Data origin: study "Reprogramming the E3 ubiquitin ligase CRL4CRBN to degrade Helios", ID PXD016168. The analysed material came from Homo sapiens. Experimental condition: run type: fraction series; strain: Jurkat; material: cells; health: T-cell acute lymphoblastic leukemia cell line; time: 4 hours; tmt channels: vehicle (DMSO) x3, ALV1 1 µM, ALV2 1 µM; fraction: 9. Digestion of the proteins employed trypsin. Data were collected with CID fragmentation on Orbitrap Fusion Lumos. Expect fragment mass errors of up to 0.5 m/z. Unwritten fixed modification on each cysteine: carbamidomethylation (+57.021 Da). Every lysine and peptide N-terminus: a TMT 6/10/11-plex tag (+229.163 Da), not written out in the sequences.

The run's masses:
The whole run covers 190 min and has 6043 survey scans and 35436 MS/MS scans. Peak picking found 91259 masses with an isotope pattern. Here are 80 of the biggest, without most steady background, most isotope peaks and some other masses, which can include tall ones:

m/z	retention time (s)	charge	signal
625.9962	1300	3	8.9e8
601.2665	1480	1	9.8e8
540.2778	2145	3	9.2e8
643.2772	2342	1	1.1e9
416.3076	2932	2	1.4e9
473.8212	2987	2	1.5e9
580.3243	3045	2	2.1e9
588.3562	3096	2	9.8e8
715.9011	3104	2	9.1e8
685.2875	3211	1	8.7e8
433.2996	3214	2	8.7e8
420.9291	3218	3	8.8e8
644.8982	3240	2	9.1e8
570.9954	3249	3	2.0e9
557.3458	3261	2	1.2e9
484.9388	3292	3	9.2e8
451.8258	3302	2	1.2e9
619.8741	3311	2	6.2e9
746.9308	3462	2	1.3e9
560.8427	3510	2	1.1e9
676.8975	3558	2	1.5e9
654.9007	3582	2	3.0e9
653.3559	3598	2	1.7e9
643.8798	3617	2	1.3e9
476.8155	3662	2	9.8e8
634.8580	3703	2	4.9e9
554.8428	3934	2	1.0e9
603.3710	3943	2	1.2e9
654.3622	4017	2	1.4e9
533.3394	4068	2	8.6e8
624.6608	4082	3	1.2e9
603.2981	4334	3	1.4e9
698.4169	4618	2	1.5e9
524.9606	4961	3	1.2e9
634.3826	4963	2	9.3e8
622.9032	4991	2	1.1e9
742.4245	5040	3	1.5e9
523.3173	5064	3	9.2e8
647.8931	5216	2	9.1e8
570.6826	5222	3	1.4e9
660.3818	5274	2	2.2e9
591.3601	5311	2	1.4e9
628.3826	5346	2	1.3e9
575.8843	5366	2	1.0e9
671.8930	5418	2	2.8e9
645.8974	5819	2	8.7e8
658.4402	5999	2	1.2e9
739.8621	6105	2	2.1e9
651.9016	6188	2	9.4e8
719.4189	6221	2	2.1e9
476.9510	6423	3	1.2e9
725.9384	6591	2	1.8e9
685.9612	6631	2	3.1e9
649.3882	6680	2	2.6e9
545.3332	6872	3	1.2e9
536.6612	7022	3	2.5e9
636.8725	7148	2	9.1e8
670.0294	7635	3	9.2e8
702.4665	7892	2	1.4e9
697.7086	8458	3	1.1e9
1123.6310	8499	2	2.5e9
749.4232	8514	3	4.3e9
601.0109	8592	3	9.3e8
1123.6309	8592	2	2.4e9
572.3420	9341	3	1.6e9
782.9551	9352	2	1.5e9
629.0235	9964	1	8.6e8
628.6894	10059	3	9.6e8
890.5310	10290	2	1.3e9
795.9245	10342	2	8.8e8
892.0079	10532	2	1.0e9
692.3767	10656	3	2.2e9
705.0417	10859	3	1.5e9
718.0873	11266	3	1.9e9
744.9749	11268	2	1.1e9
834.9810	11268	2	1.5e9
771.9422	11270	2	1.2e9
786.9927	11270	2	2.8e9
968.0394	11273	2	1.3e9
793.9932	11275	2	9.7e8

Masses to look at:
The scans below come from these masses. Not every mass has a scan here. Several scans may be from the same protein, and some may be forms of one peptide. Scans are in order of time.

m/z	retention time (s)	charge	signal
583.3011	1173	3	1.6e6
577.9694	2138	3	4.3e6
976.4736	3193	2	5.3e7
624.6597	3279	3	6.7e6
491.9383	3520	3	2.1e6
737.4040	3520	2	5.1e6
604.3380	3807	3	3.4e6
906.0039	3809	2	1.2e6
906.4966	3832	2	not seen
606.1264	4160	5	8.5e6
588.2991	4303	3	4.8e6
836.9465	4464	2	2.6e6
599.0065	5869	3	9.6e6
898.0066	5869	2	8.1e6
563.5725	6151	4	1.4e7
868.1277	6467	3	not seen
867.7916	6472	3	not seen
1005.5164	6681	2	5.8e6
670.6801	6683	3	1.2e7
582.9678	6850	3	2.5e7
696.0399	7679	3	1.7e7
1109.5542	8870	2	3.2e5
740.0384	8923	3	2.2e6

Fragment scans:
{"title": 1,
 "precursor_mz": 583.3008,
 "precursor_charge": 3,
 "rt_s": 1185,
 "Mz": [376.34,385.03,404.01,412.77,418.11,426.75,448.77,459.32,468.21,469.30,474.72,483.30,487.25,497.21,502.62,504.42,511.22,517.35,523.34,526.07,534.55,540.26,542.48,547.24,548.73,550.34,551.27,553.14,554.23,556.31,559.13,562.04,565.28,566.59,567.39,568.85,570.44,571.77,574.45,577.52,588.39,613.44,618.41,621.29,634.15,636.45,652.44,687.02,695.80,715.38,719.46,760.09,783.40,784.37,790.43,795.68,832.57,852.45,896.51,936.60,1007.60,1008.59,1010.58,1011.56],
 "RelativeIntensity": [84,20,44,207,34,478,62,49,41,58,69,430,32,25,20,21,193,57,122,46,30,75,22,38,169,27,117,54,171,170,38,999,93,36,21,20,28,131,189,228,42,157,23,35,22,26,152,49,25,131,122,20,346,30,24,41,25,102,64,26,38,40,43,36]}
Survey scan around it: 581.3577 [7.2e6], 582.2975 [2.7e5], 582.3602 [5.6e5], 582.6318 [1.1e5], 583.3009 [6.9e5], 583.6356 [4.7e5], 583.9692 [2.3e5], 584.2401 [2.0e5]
ID: QENNHLMEM[+15.9949]K (confidence 0.98)
Source protein: Rho-associated protein kinase 2 (ROCK2, O75116)
Ions assigned:
  376.34 y1 +K
  523.34 y2 +M[+15.9949]
  652.44 y3 +E
  783.40 y4 +M
  896.51 y5 +L
  448.77 y5²⁺
  517.35 y6²⁺ +H
  574.45 y7²⁺ +N
  487.25 b2 +QE
  715.38 b4 +NN
  852.45 b5 +H
  426.75 b5²⁺
  483.30 b6²⁺ +L
  548.73 b7²⁺ +M
  613.44 b8²⁺ +E
  565.28 y7-H2O²⁺
  469.30 b2-H2O
  459.32 a2
  577.52 prec-H2O³⁺
  784.37 y4+i

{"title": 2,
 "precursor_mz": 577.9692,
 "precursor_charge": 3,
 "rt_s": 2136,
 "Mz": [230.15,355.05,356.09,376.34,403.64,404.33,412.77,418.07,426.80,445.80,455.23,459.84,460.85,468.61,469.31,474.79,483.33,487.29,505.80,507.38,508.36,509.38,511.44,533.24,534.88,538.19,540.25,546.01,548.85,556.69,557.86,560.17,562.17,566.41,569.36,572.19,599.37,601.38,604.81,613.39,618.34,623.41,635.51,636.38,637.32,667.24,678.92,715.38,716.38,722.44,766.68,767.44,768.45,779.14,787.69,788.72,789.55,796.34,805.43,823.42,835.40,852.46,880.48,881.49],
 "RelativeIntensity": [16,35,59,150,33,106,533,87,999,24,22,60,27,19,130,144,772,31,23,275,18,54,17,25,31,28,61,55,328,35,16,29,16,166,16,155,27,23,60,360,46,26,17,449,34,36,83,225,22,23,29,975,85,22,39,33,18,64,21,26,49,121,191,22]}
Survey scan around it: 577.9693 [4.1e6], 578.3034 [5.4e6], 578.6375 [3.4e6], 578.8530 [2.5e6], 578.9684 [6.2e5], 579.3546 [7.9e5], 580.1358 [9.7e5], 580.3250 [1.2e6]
Compared with scan 1, this peptide measures about 15.99 Da lighter. Recurring here: scan 1's b2, b4, b5, b5²⁺, b6²⁺, b7²⁺, b8²⁺ and y1. Shifted by that mass, divided by the ion's charge: that scan's y2 to 507.38, y3 to 636.38, y4 to 767.44, y5 to 880.48, y6²⁺ to 509.38.
ID: QENNHLMEMK (confidence 0.99)
Source protein: Rho-associated protein kinase 2 (ROCK2, O75116)
Ions assigned:
  376.34 y1 +K
  507.38 y2 +M
  636.38 y3 +E
  767.44 y4 +M
  880.48 y5 +L
  509.38 y6²⁺ +H
  566.41 y7²⁺ +N
  623.41 y8²⁺ +N
  487.29 b2 +QE
  601.38 b3 +N
  715.38 b4 +N
  852.46 b5 +H
  426.80 b5²⁺
  483.33 b6²⁺ +L
  548.85 b7²⁺ +M
  613.39 b8²⁺ +E
  618.34 y3-H2O
  469.31 b2-H2O
  835.40 b5-NH3
  418.07 b5-H2O²⁺ or b5-NH3²⁺
  678.92 b9²⁺ or y9-H2O²⁺
  572.19 prec-H2O³⁺
  508.36 y2+i
  637.32 y3+i
  716.38 b4+i
  768.45 y4+i
  881.49 y5+i

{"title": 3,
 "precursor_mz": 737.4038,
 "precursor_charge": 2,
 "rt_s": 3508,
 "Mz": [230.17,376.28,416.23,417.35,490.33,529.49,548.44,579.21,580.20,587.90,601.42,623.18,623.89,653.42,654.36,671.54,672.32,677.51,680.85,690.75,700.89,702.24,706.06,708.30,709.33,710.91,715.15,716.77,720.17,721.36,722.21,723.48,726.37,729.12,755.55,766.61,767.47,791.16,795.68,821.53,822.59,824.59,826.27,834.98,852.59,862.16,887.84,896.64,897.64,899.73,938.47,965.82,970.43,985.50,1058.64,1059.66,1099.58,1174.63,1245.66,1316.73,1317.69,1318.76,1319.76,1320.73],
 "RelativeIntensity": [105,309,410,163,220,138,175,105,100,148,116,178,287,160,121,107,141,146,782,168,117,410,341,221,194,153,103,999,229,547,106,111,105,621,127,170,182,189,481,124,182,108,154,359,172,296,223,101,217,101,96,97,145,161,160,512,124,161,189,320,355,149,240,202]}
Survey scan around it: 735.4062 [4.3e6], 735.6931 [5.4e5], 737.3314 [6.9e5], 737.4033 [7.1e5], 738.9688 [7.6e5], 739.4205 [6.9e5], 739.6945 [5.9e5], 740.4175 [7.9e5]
ID: ADYELYNK (confidence 0.90)
Source protein: Ubiquitin carboxyl-terminal hydrolase 1 (USP1, O94782)
Ions assigned:
  376.28 y1 +K
  490.33 y2 +N
  653.42 y3 +Y
  766.61 y4 +L
  1058.64 y6 +YE
  416.23 b2 +AD
  579.21 b3 +Y
  708.30 b4 +E
  821.53 b5 +L
  417.35 b2+i

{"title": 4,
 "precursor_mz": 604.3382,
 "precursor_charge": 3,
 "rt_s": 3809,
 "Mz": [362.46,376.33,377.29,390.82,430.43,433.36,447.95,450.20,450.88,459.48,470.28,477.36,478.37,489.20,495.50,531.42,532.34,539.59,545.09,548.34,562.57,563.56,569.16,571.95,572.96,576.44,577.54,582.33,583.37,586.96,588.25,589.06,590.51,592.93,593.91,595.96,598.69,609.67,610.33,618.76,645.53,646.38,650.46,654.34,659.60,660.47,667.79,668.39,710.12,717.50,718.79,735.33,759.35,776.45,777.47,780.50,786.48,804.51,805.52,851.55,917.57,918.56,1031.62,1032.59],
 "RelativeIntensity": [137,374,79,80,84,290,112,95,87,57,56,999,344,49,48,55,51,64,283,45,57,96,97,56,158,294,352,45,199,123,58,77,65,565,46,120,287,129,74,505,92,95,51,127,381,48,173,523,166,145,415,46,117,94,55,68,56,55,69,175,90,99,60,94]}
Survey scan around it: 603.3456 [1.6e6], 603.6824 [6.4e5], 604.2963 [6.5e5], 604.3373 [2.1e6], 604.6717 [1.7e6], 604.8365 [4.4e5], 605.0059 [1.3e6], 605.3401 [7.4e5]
ID: SLTGESLNGM[+15.9949]VTK (confidence 0.99)
Source protein: Probable helicase with zinc finger domain (HELZ, P42694)
Ions assigned:
  376.33 y1 +K
  477.36 y2 +T
  576.44 y3 +V
  362.46 y4²⁺ +M[+15.9949]
  780.50 y5 +G
  390.82 y5²⁺
  447.95 y6²⁺ +N
  430.43 b2 +SL
  531.42 b3 +T
  588.25 b4 +G
  717.50 b5 +E
  804.51 b6 +S
  917.57 b7 +L
  1031.62 b8 +N
  545.09 b9²⁺ +G
  618.76 b10²⁺ +M[+15.9949]
  667.79 b11²⁺ +V
  718.79 b12²⁺ +T
  786.48 b6-H2O
  598.69 prec-H2O³⁺
  377.29 y1+i
  478.37 y2+i

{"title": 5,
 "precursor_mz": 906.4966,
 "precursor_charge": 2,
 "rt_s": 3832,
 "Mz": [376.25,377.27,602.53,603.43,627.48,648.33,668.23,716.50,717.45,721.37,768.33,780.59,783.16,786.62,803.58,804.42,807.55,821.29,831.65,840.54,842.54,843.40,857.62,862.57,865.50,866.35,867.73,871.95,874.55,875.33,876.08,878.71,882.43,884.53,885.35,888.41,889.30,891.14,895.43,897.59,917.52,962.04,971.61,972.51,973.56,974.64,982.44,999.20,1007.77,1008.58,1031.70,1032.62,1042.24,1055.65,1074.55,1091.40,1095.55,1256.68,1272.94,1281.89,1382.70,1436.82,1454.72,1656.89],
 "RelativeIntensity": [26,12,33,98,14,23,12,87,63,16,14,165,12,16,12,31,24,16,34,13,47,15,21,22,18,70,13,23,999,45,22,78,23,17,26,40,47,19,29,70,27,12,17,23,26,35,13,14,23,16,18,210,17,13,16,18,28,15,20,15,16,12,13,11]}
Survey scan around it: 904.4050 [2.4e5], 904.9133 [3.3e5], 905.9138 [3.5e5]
Relative to scan 4, the neutral mass is about 0.99 Da heavier. The peaks in common include that scan's b6, b7, y1 and y5.
ID: SLTGESLN[+0.9840]GM[+15.9949]VTK (confidence 0.99)
Source protein: Probable helicase with zinc finger domain (HELZ, P42694)
Ions assigned:
  376.25 y1 +K
  780.59 y5
  895.43 y6 +N[+0.9840]
  1095.55 y8 +SL
  804.42 b6
  917.52 b7 +L
  1032.62 b8 +N[+0.9840]
  897.59 prec-H2O²⁺

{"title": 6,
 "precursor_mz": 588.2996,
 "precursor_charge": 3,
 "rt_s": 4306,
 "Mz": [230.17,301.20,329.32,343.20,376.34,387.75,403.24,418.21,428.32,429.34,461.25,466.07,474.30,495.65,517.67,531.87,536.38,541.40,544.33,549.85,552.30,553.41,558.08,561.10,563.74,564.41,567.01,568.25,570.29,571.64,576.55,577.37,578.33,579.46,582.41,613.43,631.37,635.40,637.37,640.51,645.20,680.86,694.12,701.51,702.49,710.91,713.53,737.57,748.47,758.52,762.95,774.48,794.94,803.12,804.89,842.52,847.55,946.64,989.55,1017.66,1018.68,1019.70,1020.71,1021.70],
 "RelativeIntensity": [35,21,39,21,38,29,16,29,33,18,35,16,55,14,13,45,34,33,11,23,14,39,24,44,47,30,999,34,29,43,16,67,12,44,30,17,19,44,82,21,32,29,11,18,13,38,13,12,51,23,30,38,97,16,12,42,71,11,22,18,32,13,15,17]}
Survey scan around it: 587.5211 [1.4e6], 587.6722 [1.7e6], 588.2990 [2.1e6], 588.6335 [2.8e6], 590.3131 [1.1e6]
ID: LPLCEM[+15.9949]HYALDR (confidence 0.99)
Source protein: Probable helicase with zinc finger domain (HELZ, P42694)
Ions assigned:
  474.30 y4
  637.37 y5 +Y
  774.48 y6 +H
  387.75 y6²⁺
  461.25 y7²⁺ +M[+15.9949]
  710.91 y11²⁺
  343.20 b1 +L
  553.41 b3 +PL
  842.52 b5 +CE
  989.55 b6 +M[+15.9949]
  680.86 b9²⁺ +HYA
  794.94 b11²⁺ +LD

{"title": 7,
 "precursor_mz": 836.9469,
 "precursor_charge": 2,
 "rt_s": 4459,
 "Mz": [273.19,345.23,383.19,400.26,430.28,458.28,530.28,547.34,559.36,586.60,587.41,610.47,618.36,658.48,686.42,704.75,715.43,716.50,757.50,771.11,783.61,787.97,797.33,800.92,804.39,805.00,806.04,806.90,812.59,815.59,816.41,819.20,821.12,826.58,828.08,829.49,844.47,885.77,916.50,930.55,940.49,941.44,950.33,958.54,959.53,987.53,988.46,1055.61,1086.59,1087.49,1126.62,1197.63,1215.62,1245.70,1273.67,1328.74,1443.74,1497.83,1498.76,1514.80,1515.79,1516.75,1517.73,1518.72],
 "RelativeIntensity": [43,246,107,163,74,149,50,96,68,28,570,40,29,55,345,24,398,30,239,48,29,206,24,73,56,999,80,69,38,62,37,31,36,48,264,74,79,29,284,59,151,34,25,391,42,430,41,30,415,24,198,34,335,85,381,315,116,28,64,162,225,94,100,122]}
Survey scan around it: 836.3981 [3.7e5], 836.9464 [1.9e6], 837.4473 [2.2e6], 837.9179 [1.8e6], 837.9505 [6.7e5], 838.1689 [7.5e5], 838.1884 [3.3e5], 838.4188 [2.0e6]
ID: DIEVASNPAFPQR (confidence 0.99)
Source protein: Probable helicase with zinc finger domain (HELZ, P42694)
Ions assigned:
  400.26 y3 +PQR
  547.34 y4 +F
  618.36 y5 +A
  715.43 y6 +P
  829.49 y7 +N
  916.50 y8 +S
  987.53 y9 +A
  1086.59 y10 +V
  1215.62 y11 +E
  1328.74 y12 +I
  345.23 b1 +D
  458.28 b2 +I
  587.41 b3 +E
  686.42 b4 +V
  757.50 b5 +A
  844.47 b6 +S
  958.54 b7 +N
  1055.61 b8 +P
  1126.62 b9 +A
  1273.67 b10 +F
  1498.76 b12 +PQ
  383.19 y3-NH3
  530.28 y4-NH3
  1197.63 y11-H2O
  826.58 b6-H2O
  940.49 b7-H2O
  430.28 a2
  559.36 a3
  658.48 a4
  930.55 a7
  1245.70 a10
  828.08 prec-H2O²⁺
  716.50 y6+i
  959.53 b7+i
  988.46 y9+i
  1087.49 y10+i

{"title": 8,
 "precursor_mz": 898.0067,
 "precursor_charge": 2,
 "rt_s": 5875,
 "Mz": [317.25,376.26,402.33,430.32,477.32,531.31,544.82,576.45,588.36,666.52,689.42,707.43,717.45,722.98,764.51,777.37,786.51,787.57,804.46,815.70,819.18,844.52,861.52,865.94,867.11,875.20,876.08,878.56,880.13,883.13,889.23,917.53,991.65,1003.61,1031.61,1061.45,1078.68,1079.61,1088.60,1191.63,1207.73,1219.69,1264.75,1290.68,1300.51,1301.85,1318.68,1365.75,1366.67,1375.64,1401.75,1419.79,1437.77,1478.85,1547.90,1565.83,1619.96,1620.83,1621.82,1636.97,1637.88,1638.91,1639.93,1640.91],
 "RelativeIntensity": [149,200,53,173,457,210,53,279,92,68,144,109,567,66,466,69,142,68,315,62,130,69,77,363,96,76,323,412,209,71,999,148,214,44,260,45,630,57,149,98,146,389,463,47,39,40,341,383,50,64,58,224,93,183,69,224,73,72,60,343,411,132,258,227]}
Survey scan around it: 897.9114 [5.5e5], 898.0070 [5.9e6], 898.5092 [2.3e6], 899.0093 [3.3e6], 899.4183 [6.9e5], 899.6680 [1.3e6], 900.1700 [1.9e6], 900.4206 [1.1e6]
Compared with scan 4, this peptide measures about 15.99 Da lighter. The peaks in common include scan 4's b4, b5, b6, b7, b8, y1, y2 and y3. Moved by the same mass: scan 4's y5 to 764.51.
ID: SLTGESLNGMVTK (confidence 0.99)
Source protein: Probable helicase with zinc finger domain (HELZ, P42694)
Ions assigned:
  376.26 y1 +K
  477.32 y2 +T
  576.45 y3 +V
  707.43 y4 +M
  764.51 y5 +G
  878.56 y6 +N
  991.65 y7 +L
  1078.68 y8 +S
  1207.73 y9 +E
  1264.75 y10 +G
  1365.75 y11 +T
  1478.85 y12 +L
  317.25 b1 +S
  430.32 b2 +L
  531.31 b3 +T
  588.36 b4 +G
  717.45 b5 +E
  804.46 b6 +S
  917.53 b7 +L
  1031.61 b8 +N
  1088.60 b9 +G
  1219.69 b10 +M
  1318.68 b11 +V
  1419.79 b12 +T
  861.52 y6-NH3
  786.51 b6-H2O
  1301.85 b11-NH3
  1401.75 b12-H2O
  402.33 a2
  689.42 a5
  1003.61 a8
  1191.63 a10
  1290.68 a11
  889.23 prec-H2O²⁺
  787.57 b6-H2O+i
  1079.61 y8+i
  1366.67 y11+i

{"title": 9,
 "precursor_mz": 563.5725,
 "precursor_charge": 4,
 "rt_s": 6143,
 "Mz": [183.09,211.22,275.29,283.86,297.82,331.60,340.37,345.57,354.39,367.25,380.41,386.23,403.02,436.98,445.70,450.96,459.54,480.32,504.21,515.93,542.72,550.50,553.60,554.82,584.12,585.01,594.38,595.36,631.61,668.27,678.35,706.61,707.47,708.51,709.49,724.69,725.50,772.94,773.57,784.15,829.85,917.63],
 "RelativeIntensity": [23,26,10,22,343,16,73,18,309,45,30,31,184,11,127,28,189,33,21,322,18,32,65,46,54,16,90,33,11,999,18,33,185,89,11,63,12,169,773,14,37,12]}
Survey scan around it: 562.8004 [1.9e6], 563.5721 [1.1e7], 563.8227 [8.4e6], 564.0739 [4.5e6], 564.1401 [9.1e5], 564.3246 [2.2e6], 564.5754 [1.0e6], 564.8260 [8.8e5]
ID: HINLPLPAPHAQYAIPNR (confidence 0.99)
Source protein: Probable helicase with zinc finger domain (HELZ, P42694)
Ions assigned:
  386.23 y3 +PNR
  668.27 y12²⁺
  445.70 y12³⁺
  724.69 y13²⁺ +L
  772.94 y14²⁺ +P
  515.93 y14³⁺
  367.25 b1 +H
  480.32 b2 +I
  594.38 b3 +N
  297.82 b3²⁺
  707.47 b4 +L
  354.39 b4²⁺
  403.02 b5²⁺ +P
  917.63 b6 +L
  459.54 b6²⁺
  595.36 b3+i
  708.51 b4+i

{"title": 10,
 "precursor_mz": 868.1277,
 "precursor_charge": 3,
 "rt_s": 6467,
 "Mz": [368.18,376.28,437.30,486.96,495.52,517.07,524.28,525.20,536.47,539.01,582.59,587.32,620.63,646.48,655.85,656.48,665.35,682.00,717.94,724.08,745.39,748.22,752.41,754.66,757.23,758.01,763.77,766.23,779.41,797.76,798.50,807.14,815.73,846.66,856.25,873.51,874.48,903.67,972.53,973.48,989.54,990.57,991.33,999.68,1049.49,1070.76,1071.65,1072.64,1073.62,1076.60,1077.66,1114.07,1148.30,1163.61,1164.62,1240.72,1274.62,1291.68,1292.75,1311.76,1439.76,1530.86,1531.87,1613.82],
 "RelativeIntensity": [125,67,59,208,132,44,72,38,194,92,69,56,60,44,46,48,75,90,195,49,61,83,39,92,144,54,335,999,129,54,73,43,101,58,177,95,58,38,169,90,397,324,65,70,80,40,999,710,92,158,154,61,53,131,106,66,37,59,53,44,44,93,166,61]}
ID: ASEIDQVVPAAQSSPINCEK via the M+1 peak (confidence 0.75); ASEIDQ[+0.9840]VVPAAQSSPINCEK (confidence 0.10); ASEIDQVVPAAQ[+0.9840]SSPINCEK (confidence 0.10)
Either deamidation, or the instrument picked a heavier isotope.
Source protein: Ubiquitin carboxyl-terminal hydrolase 1 (USP1, O94782)
Ions assigned, taking the likeliest candidate:
  376.28 y1 +K
  665.35 y3 +CE
  779.41 y4 +N
  989.54 y6 +PI
  495.52 y6²⁺
  1076.60 y7 +S
  539.01 y7²⁺
  1163.61 y8 +S
  1291.68 y9 +Q
  646.48 y9²⁺
  682.00 y10²⁺ +A
  1530.86 y12 +PA
  766.23 y12²⁺
  815.73 y13²⁺ +V
  745.39 b5
  873.51 b6 +Q
  972.53 b7 +V
  486.96 b7²⁺
  1071.65 b8 +V
  536.47 b8²⁺
  655.85 b11²⁺ +PAA
  763.77 b13²⁺ +QS
  1049.49 b18²⁺
  1274.62 y9-NH3
  754.66 b13-H2O²⁺
  846.66 b15-H2O²⁺
  973.48 b7+i
  1072.64 b8+i
  1164.62 y8+i

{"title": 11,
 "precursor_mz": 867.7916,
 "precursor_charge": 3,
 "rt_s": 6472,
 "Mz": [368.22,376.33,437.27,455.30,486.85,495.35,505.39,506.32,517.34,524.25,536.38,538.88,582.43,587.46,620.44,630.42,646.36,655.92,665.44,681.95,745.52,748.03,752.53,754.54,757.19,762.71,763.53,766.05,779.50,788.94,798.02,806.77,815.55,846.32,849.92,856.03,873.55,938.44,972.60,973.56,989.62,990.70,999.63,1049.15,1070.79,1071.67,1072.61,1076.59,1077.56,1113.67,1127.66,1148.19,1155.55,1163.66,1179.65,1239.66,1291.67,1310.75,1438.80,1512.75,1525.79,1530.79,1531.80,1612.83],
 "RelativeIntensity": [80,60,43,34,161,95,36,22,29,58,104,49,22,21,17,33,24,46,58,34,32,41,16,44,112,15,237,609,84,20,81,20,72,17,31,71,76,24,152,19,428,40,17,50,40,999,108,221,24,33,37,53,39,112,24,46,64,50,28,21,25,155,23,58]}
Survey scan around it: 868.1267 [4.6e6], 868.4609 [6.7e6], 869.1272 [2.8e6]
ID: ASEIDQVVPAAQSSPINCEK (confidence 0.99)
Source protein: Ubiquitin carboxyl-terminal hydrolase 1 (USP1, O94782)
Ions assigned:
  376.33 y1 +K
  505.39 y2 +E
  665.44 y3 +C
  779.50 y4 +N
  989.62 y6 +PI
  495.35 y6²⁺
  1076.59 y7 +S
  538.88 y7²⁺
  1163.66 y8 +S
  582.43 y8²⁺
  1291.67 y9 +Q
  646.36 y9²⁺
  681.95 y10²⁺ +A
  1530.79 y12 +PA
  766.05 y12²⁺
  815.55 y13²⁺ +V
  517.34 b3 +ASE
  630.42 b4 +I
  745.52 b5 +D
  873.55 b6 +Q
  972.60 b7 +V
  486.85 b7²⁺
  1071.67 b8 +V
  536.38 b8²⁺
  1239.66 b10 +PA
  1310.75 b11 +A
  655.92 b11²⁺
  1438.80 b12 +Q
  1525.79 b13 +S
  763.53 b13²⁺
  1612.83 b14 +S
  1049.15 b18²⁺
  1113.67 b19²⁺ +E
  757.19 y12-H2O²⁺
  754.54 b13-H2O²⁺
  798.02 b14-H2O²⁺
  973.56 b7+i
  990.70 y6+i
  1072.61 b8+i
  1077.56 y7+i
  1531.80 y12+i

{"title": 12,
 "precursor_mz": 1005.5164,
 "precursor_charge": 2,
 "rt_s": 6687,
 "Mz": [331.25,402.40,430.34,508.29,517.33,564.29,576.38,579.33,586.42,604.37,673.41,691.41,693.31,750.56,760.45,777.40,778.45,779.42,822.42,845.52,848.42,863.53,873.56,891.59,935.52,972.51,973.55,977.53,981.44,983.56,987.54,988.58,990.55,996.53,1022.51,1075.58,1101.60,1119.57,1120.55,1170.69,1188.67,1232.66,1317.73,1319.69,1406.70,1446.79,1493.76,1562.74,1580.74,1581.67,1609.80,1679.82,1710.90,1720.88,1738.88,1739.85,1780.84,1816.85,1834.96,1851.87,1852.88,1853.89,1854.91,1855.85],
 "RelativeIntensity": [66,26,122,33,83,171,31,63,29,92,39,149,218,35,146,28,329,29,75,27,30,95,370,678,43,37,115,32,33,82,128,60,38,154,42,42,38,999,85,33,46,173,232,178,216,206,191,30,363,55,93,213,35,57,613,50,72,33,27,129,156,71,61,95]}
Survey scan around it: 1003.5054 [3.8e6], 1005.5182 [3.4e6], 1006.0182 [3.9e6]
ID: TVSSSSLPSLEEYEPR (confidence 0.99)
Source protein: Probable helicase with zinc finger domain (HELZ, P42694)
Ions assigned:
  564.29 y4
  693.31 y5 +E
  822.42 y6 +E
  935.52 y7 +L
  1022.51 y8 +S
  1119.57 y9 +P
  1232.66 y10 +L
  1319.69 y11 +S
  1406.70 y12 +S
  1493.76 y13 +S
  1580.74 y14 +S
  1679.82 y15 +V
  331.25 b1 +T
  430.34 b2 +V
  517.33 b3 +S
  604.37 b4 +S
  691.41 b5 +S
  778.45 b6 +S
  891.59 b7 +L
  988.58 b8 +P
  1075.58 b9 +S
  1188.67 b10 +L
  1317.73 b11 +E
  1446.79 b12 +E
  1609.80 b13 +Y
  1738.88 b14 +E
  1101.60 y9-H2O
  1562.74 y14-H2O
  586.42 b4-H2O
  673.41 b5-H2O
  760.45 b6-H2O
  873.56 b7-H2O
  1170.69 b10-H2O
  1720.88 b14-H2O
  402.40 a2
  576.38 a4
  750.56 a6
  863.53 a7
  1710.90 a14
  996.53 prec-H2O²⁺
  779.42 b6+i
  1120.55 y9+i
  1581.67 y14+i
  1739.85 b14+i

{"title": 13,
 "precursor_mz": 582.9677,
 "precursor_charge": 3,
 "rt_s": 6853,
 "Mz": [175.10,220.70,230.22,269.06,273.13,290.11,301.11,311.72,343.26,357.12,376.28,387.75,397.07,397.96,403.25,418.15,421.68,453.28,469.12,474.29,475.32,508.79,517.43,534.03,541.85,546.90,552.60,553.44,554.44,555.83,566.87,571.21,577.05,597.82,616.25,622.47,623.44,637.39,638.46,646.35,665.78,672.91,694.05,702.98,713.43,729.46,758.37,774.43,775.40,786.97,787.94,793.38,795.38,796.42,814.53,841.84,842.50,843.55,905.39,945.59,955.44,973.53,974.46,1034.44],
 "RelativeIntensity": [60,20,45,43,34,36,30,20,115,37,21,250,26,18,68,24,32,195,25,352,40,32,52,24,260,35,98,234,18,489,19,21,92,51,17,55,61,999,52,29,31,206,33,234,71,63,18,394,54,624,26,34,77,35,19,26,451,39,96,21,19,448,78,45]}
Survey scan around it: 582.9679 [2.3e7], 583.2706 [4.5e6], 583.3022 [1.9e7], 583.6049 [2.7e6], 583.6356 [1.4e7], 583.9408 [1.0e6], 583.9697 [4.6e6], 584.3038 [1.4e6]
Compared with scan 6, the neutral mass is about 16.00 Da lighter. The peaks in common include scan 6's b1, b3, b5, y4, y5, y6 and y6²⁺. Moved by the same mass, divided by the ion's charge: that scan's b6 to 973.53, b9²⁺ to 672.91, b11²⁺ to 786.97, y7²⁺ to 453.28, y11²⁺ to 702.98.
ID: LPLCEMHYALDR (confidence 0.99)
Source protein: Probable helicase with zinc finger domain (HELZ, P42694)
Ions assigned:
  175.10 y1 +R
  290.11 y2 +D
  403.25 y3 +L
  474.29 y4 +A
  637.39 y5 +Y
  774.43 y6 +H
  387.75 y6²⁺
  905.39 y7 +M
  453.28 y7²⁺
  1034.44 y8 +E
  597.82 y9²⁺ +C
  702.98 y11²⁺ +PL
  343.26 b1 +L
  553.44 b3 +PL
  713.43 b4 +C
  842.50 b5 +E
  973.53 b6 +M
  555.83 b7²⁺ +H
  672.91 b9²⁺ +YA
  729.46 b10²⁺ +L
  786.97 b11²⁺ +D
  273.13 y2-NH3
  577.05 prec-H2O³⁺
  475.32 y4+i
  554.44 b3+i
  638.46 y5+i
  775.40 y6+i
  843.55 b5+i
  974.46 b6+i

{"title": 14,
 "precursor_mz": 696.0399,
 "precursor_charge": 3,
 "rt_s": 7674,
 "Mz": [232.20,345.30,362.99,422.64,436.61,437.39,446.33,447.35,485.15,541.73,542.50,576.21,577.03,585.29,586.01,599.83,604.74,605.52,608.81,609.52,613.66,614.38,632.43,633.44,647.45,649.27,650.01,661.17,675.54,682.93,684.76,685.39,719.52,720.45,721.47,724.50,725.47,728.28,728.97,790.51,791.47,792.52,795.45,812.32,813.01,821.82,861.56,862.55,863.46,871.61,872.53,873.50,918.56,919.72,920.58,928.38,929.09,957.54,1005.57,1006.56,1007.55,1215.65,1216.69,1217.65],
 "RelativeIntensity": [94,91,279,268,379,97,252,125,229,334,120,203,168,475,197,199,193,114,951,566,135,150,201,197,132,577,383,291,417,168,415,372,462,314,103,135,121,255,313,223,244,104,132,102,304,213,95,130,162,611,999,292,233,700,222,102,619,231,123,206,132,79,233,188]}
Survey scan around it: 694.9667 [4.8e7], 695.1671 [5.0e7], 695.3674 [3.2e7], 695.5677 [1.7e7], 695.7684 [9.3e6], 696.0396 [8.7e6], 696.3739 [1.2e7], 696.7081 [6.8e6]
ID: HASAAGFPLSGAASWTLGR (confidence 0.99)
Source protein: Rho GTPase-activating protein 45 (ARHGAP45, Q92619)
Ions assigned:
  232.20 y2 +GR
  345.30 y3 +L
  446.33 y4 +T
  632.43 y5 +W
  719.52 y6 +S
  790.51 y7 +A
  861.56 y8 +A
  918.56 y9 +G
  1005.57 y10 +S
  1215.65 y12 +PL
  608.81 y12²⁺
  724.50 b6
  362.99 b6²⁺
  436.61 b7²⁺ +F
  485.15 b8²⁺ +P
  541.73 b9²⁺ +L
  585.29 b10²⁺ +S
  613.66 b11²⁺ +G
  649.27 b12²⁺ +A
  684.76 b13²⁺ +A
  728.28 b14²⁺ +S
  928.38 b17²⁺ +WTL
  614.38 y5-H2O
  675.54 b13-H2O²⁺
  862.55 b16-H2O²⁺
  871.61 b7 or b16²⁺

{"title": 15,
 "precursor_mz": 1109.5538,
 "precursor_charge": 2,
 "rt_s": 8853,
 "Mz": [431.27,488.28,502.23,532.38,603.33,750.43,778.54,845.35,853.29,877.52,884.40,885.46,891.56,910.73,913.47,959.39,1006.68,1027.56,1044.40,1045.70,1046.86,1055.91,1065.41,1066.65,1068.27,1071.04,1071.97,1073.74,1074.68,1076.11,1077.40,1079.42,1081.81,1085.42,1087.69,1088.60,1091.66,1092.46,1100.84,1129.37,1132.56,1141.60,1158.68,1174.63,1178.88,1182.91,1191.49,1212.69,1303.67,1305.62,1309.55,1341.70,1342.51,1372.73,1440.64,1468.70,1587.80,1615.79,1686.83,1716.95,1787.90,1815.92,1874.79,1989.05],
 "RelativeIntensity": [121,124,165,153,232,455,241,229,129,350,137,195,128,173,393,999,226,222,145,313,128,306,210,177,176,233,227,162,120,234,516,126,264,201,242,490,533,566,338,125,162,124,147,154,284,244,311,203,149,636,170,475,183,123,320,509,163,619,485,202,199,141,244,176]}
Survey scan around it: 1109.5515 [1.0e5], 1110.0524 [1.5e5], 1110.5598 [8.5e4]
ID: NSTAFYNNAEVFEVVER (confidence 0.99)
Source protein: Probable helicase with zinc finger domain (HELZ, P42694)
Ions assigned:
  502.23 y4
  778.54 y6 +FE
  877.52 y7 +V
  1077.40 y9 +AE
  1191.49 y10 +N
  1305.62 y11 +N
  1468.70 y12 +Y
  1615.79 y13 +F
  1686.83 y14 +A
  1787.90 y15 +T
  1874.79 y16 +S
  431.27 b2 +NS
  532.38 b3 +T
  603.33 b4 +A
  750.43 b5 +F
  913.47 b6 +Y
  1027.56 b7 +N
  1141.60 b8 +N
  1212.69 b9 +A
  1341.70 b10 +E
  1440.64 b11 +V
  1587.80 b12 +F
  1716.95 b13 +E
  1815.92 b14 +V
  1174.63 y10-NH3
  885.46 a6
  1100.84 prec-H2O²⁺
  1342.51 b10+i

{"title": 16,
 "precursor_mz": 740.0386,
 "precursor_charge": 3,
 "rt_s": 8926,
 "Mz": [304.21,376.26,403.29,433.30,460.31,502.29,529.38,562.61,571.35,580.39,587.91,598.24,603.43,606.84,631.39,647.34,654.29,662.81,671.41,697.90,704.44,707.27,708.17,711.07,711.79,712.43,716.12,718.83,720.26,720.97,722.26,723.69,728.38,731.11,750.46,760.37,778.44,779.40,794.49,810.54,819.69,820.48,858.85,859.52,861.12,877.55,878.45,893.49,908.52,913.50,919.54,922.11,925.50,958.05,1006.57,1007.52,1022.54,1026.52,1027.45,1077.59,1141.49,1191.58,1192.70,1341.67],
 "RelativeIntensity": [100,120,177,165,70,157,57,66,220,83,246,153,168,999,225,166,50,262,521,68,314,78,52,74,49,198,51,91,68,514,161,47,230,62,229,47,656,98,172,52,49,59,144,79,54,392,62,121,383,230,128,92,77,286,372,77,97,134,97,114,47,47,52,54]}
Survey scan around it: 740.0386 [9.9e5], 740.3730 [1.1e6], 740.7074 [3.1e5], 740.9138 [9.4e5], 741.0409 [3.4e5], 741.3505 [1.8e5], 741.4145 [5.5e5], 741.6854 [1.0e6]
The same neutral mass as scan 15, in a different charge state. Shared peaks include scan 15's b6, b8, b10, y4, y6, y7, y9 and y10.
ID: NSTAFYNNAEVFEVVER (confidence 0.99)
Source protein: Probable helicase with zinc finger domain (HELZ, P42694)
Ions assigned:
  304.21 y2 +ER
  403.29 y3 +V
  502.29 y4 +V
  631.39 y5 +E
  778.44 y6 +F
  877.55 y7 +V
  1006.57 y8 +E
  1077.59 y9 +A
  1191.58 y10 +N
  603.43 b4
  750.46 b5 +F
  913.50 b6 +Y
  1141.49 b8 +NN
  571.35 b8²⁺
  606.84 b9²⁺ +A
  1341.67 b10 +E
  671.41 b10²⁺
  720.97 b11²⁺ +V
  794.49 b12²⁺ +F
  858.85 b13²⁺ +E
  908.52 b14²⁺ +V
  958.05 b15²⁺ +V
  1022.54 b16²⁺ +E
  760.37 y6-H2O
  859.52 y7-H2O
  779.40 y6+i
  878.45 y7+i
  1007.52 y8+i

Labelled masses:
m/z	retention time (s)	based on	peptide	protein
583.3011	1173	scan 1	QENNHLMEM[+15.9949]K	ROCK2
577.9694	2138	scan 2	QENNHLMEMK	ROCK2
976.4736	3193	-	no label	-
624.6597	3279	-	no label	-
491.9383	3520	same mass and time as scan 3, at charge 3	ADYELYNK	USP1
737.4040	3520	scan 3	ADYELYNK	USP1
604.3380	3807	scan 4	SLTGESLNGM[+15.9949]VTK	HELZ
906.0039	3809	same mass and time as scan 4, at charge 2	SLTGESLNGM[+15.9949]VTK	HELZ
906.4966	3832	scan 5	SLTGESLN[+0.9840]GM[+15.9949]VTK	HELZ
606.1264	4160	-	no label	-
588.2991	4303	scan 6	LPLCEM[+15.9949]HYALDR	HELZ
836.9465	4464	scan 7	DIEVASNPAFPQR	HELZ
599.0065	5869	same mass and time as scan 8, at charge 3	SLTGESLNGMVTK	HELZ
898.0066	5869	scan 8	SLTGESLNGMVTK	HELZ
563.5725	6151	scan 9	HINLPLPAPHAQYAIPNR	HELZ
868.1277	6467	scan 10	ASEIDQVVPAAQSSPINCEK via the M+1 peak (uncertain)	USP1
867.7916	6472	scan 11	ASEIDQVVPAAQSSPINCEK	USP1
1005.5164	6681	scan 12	TVSSSSLPSLEEYEPR	HELZ
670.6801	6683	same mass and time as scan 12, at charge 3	TVSSSSLPSLEEYEPR	HELZ
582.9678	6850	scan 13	LPLCEMHYALDR	HELZ
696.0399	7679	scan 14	HASAAGFPLSGAASWTLGR	ARHGAP45
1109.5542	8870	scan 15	NSTAFYNNAEVFEVVER	HELZ
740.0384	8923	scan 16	NSTAFYNNAEVFEVVER	HELZ

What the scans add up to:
- Scans 3, 10 and 11: 2 peptides of Ubiquitin carboxyl-terminal hydrolase 1 (USP1, O94782). These scans cover residues 54-73 and 676-683 of its 785 residues.
- Scans 4, 5, 6, 7, 8, 9, 12, 13, 15 and 16: 6 peptides of Probable helicase with zinc finger domain (HELZ, P42694). These scans cover residues 118-130, 598-609, 914-930, 1341-1358, 1640-1652 and 1736-1751 of its 1942 residues.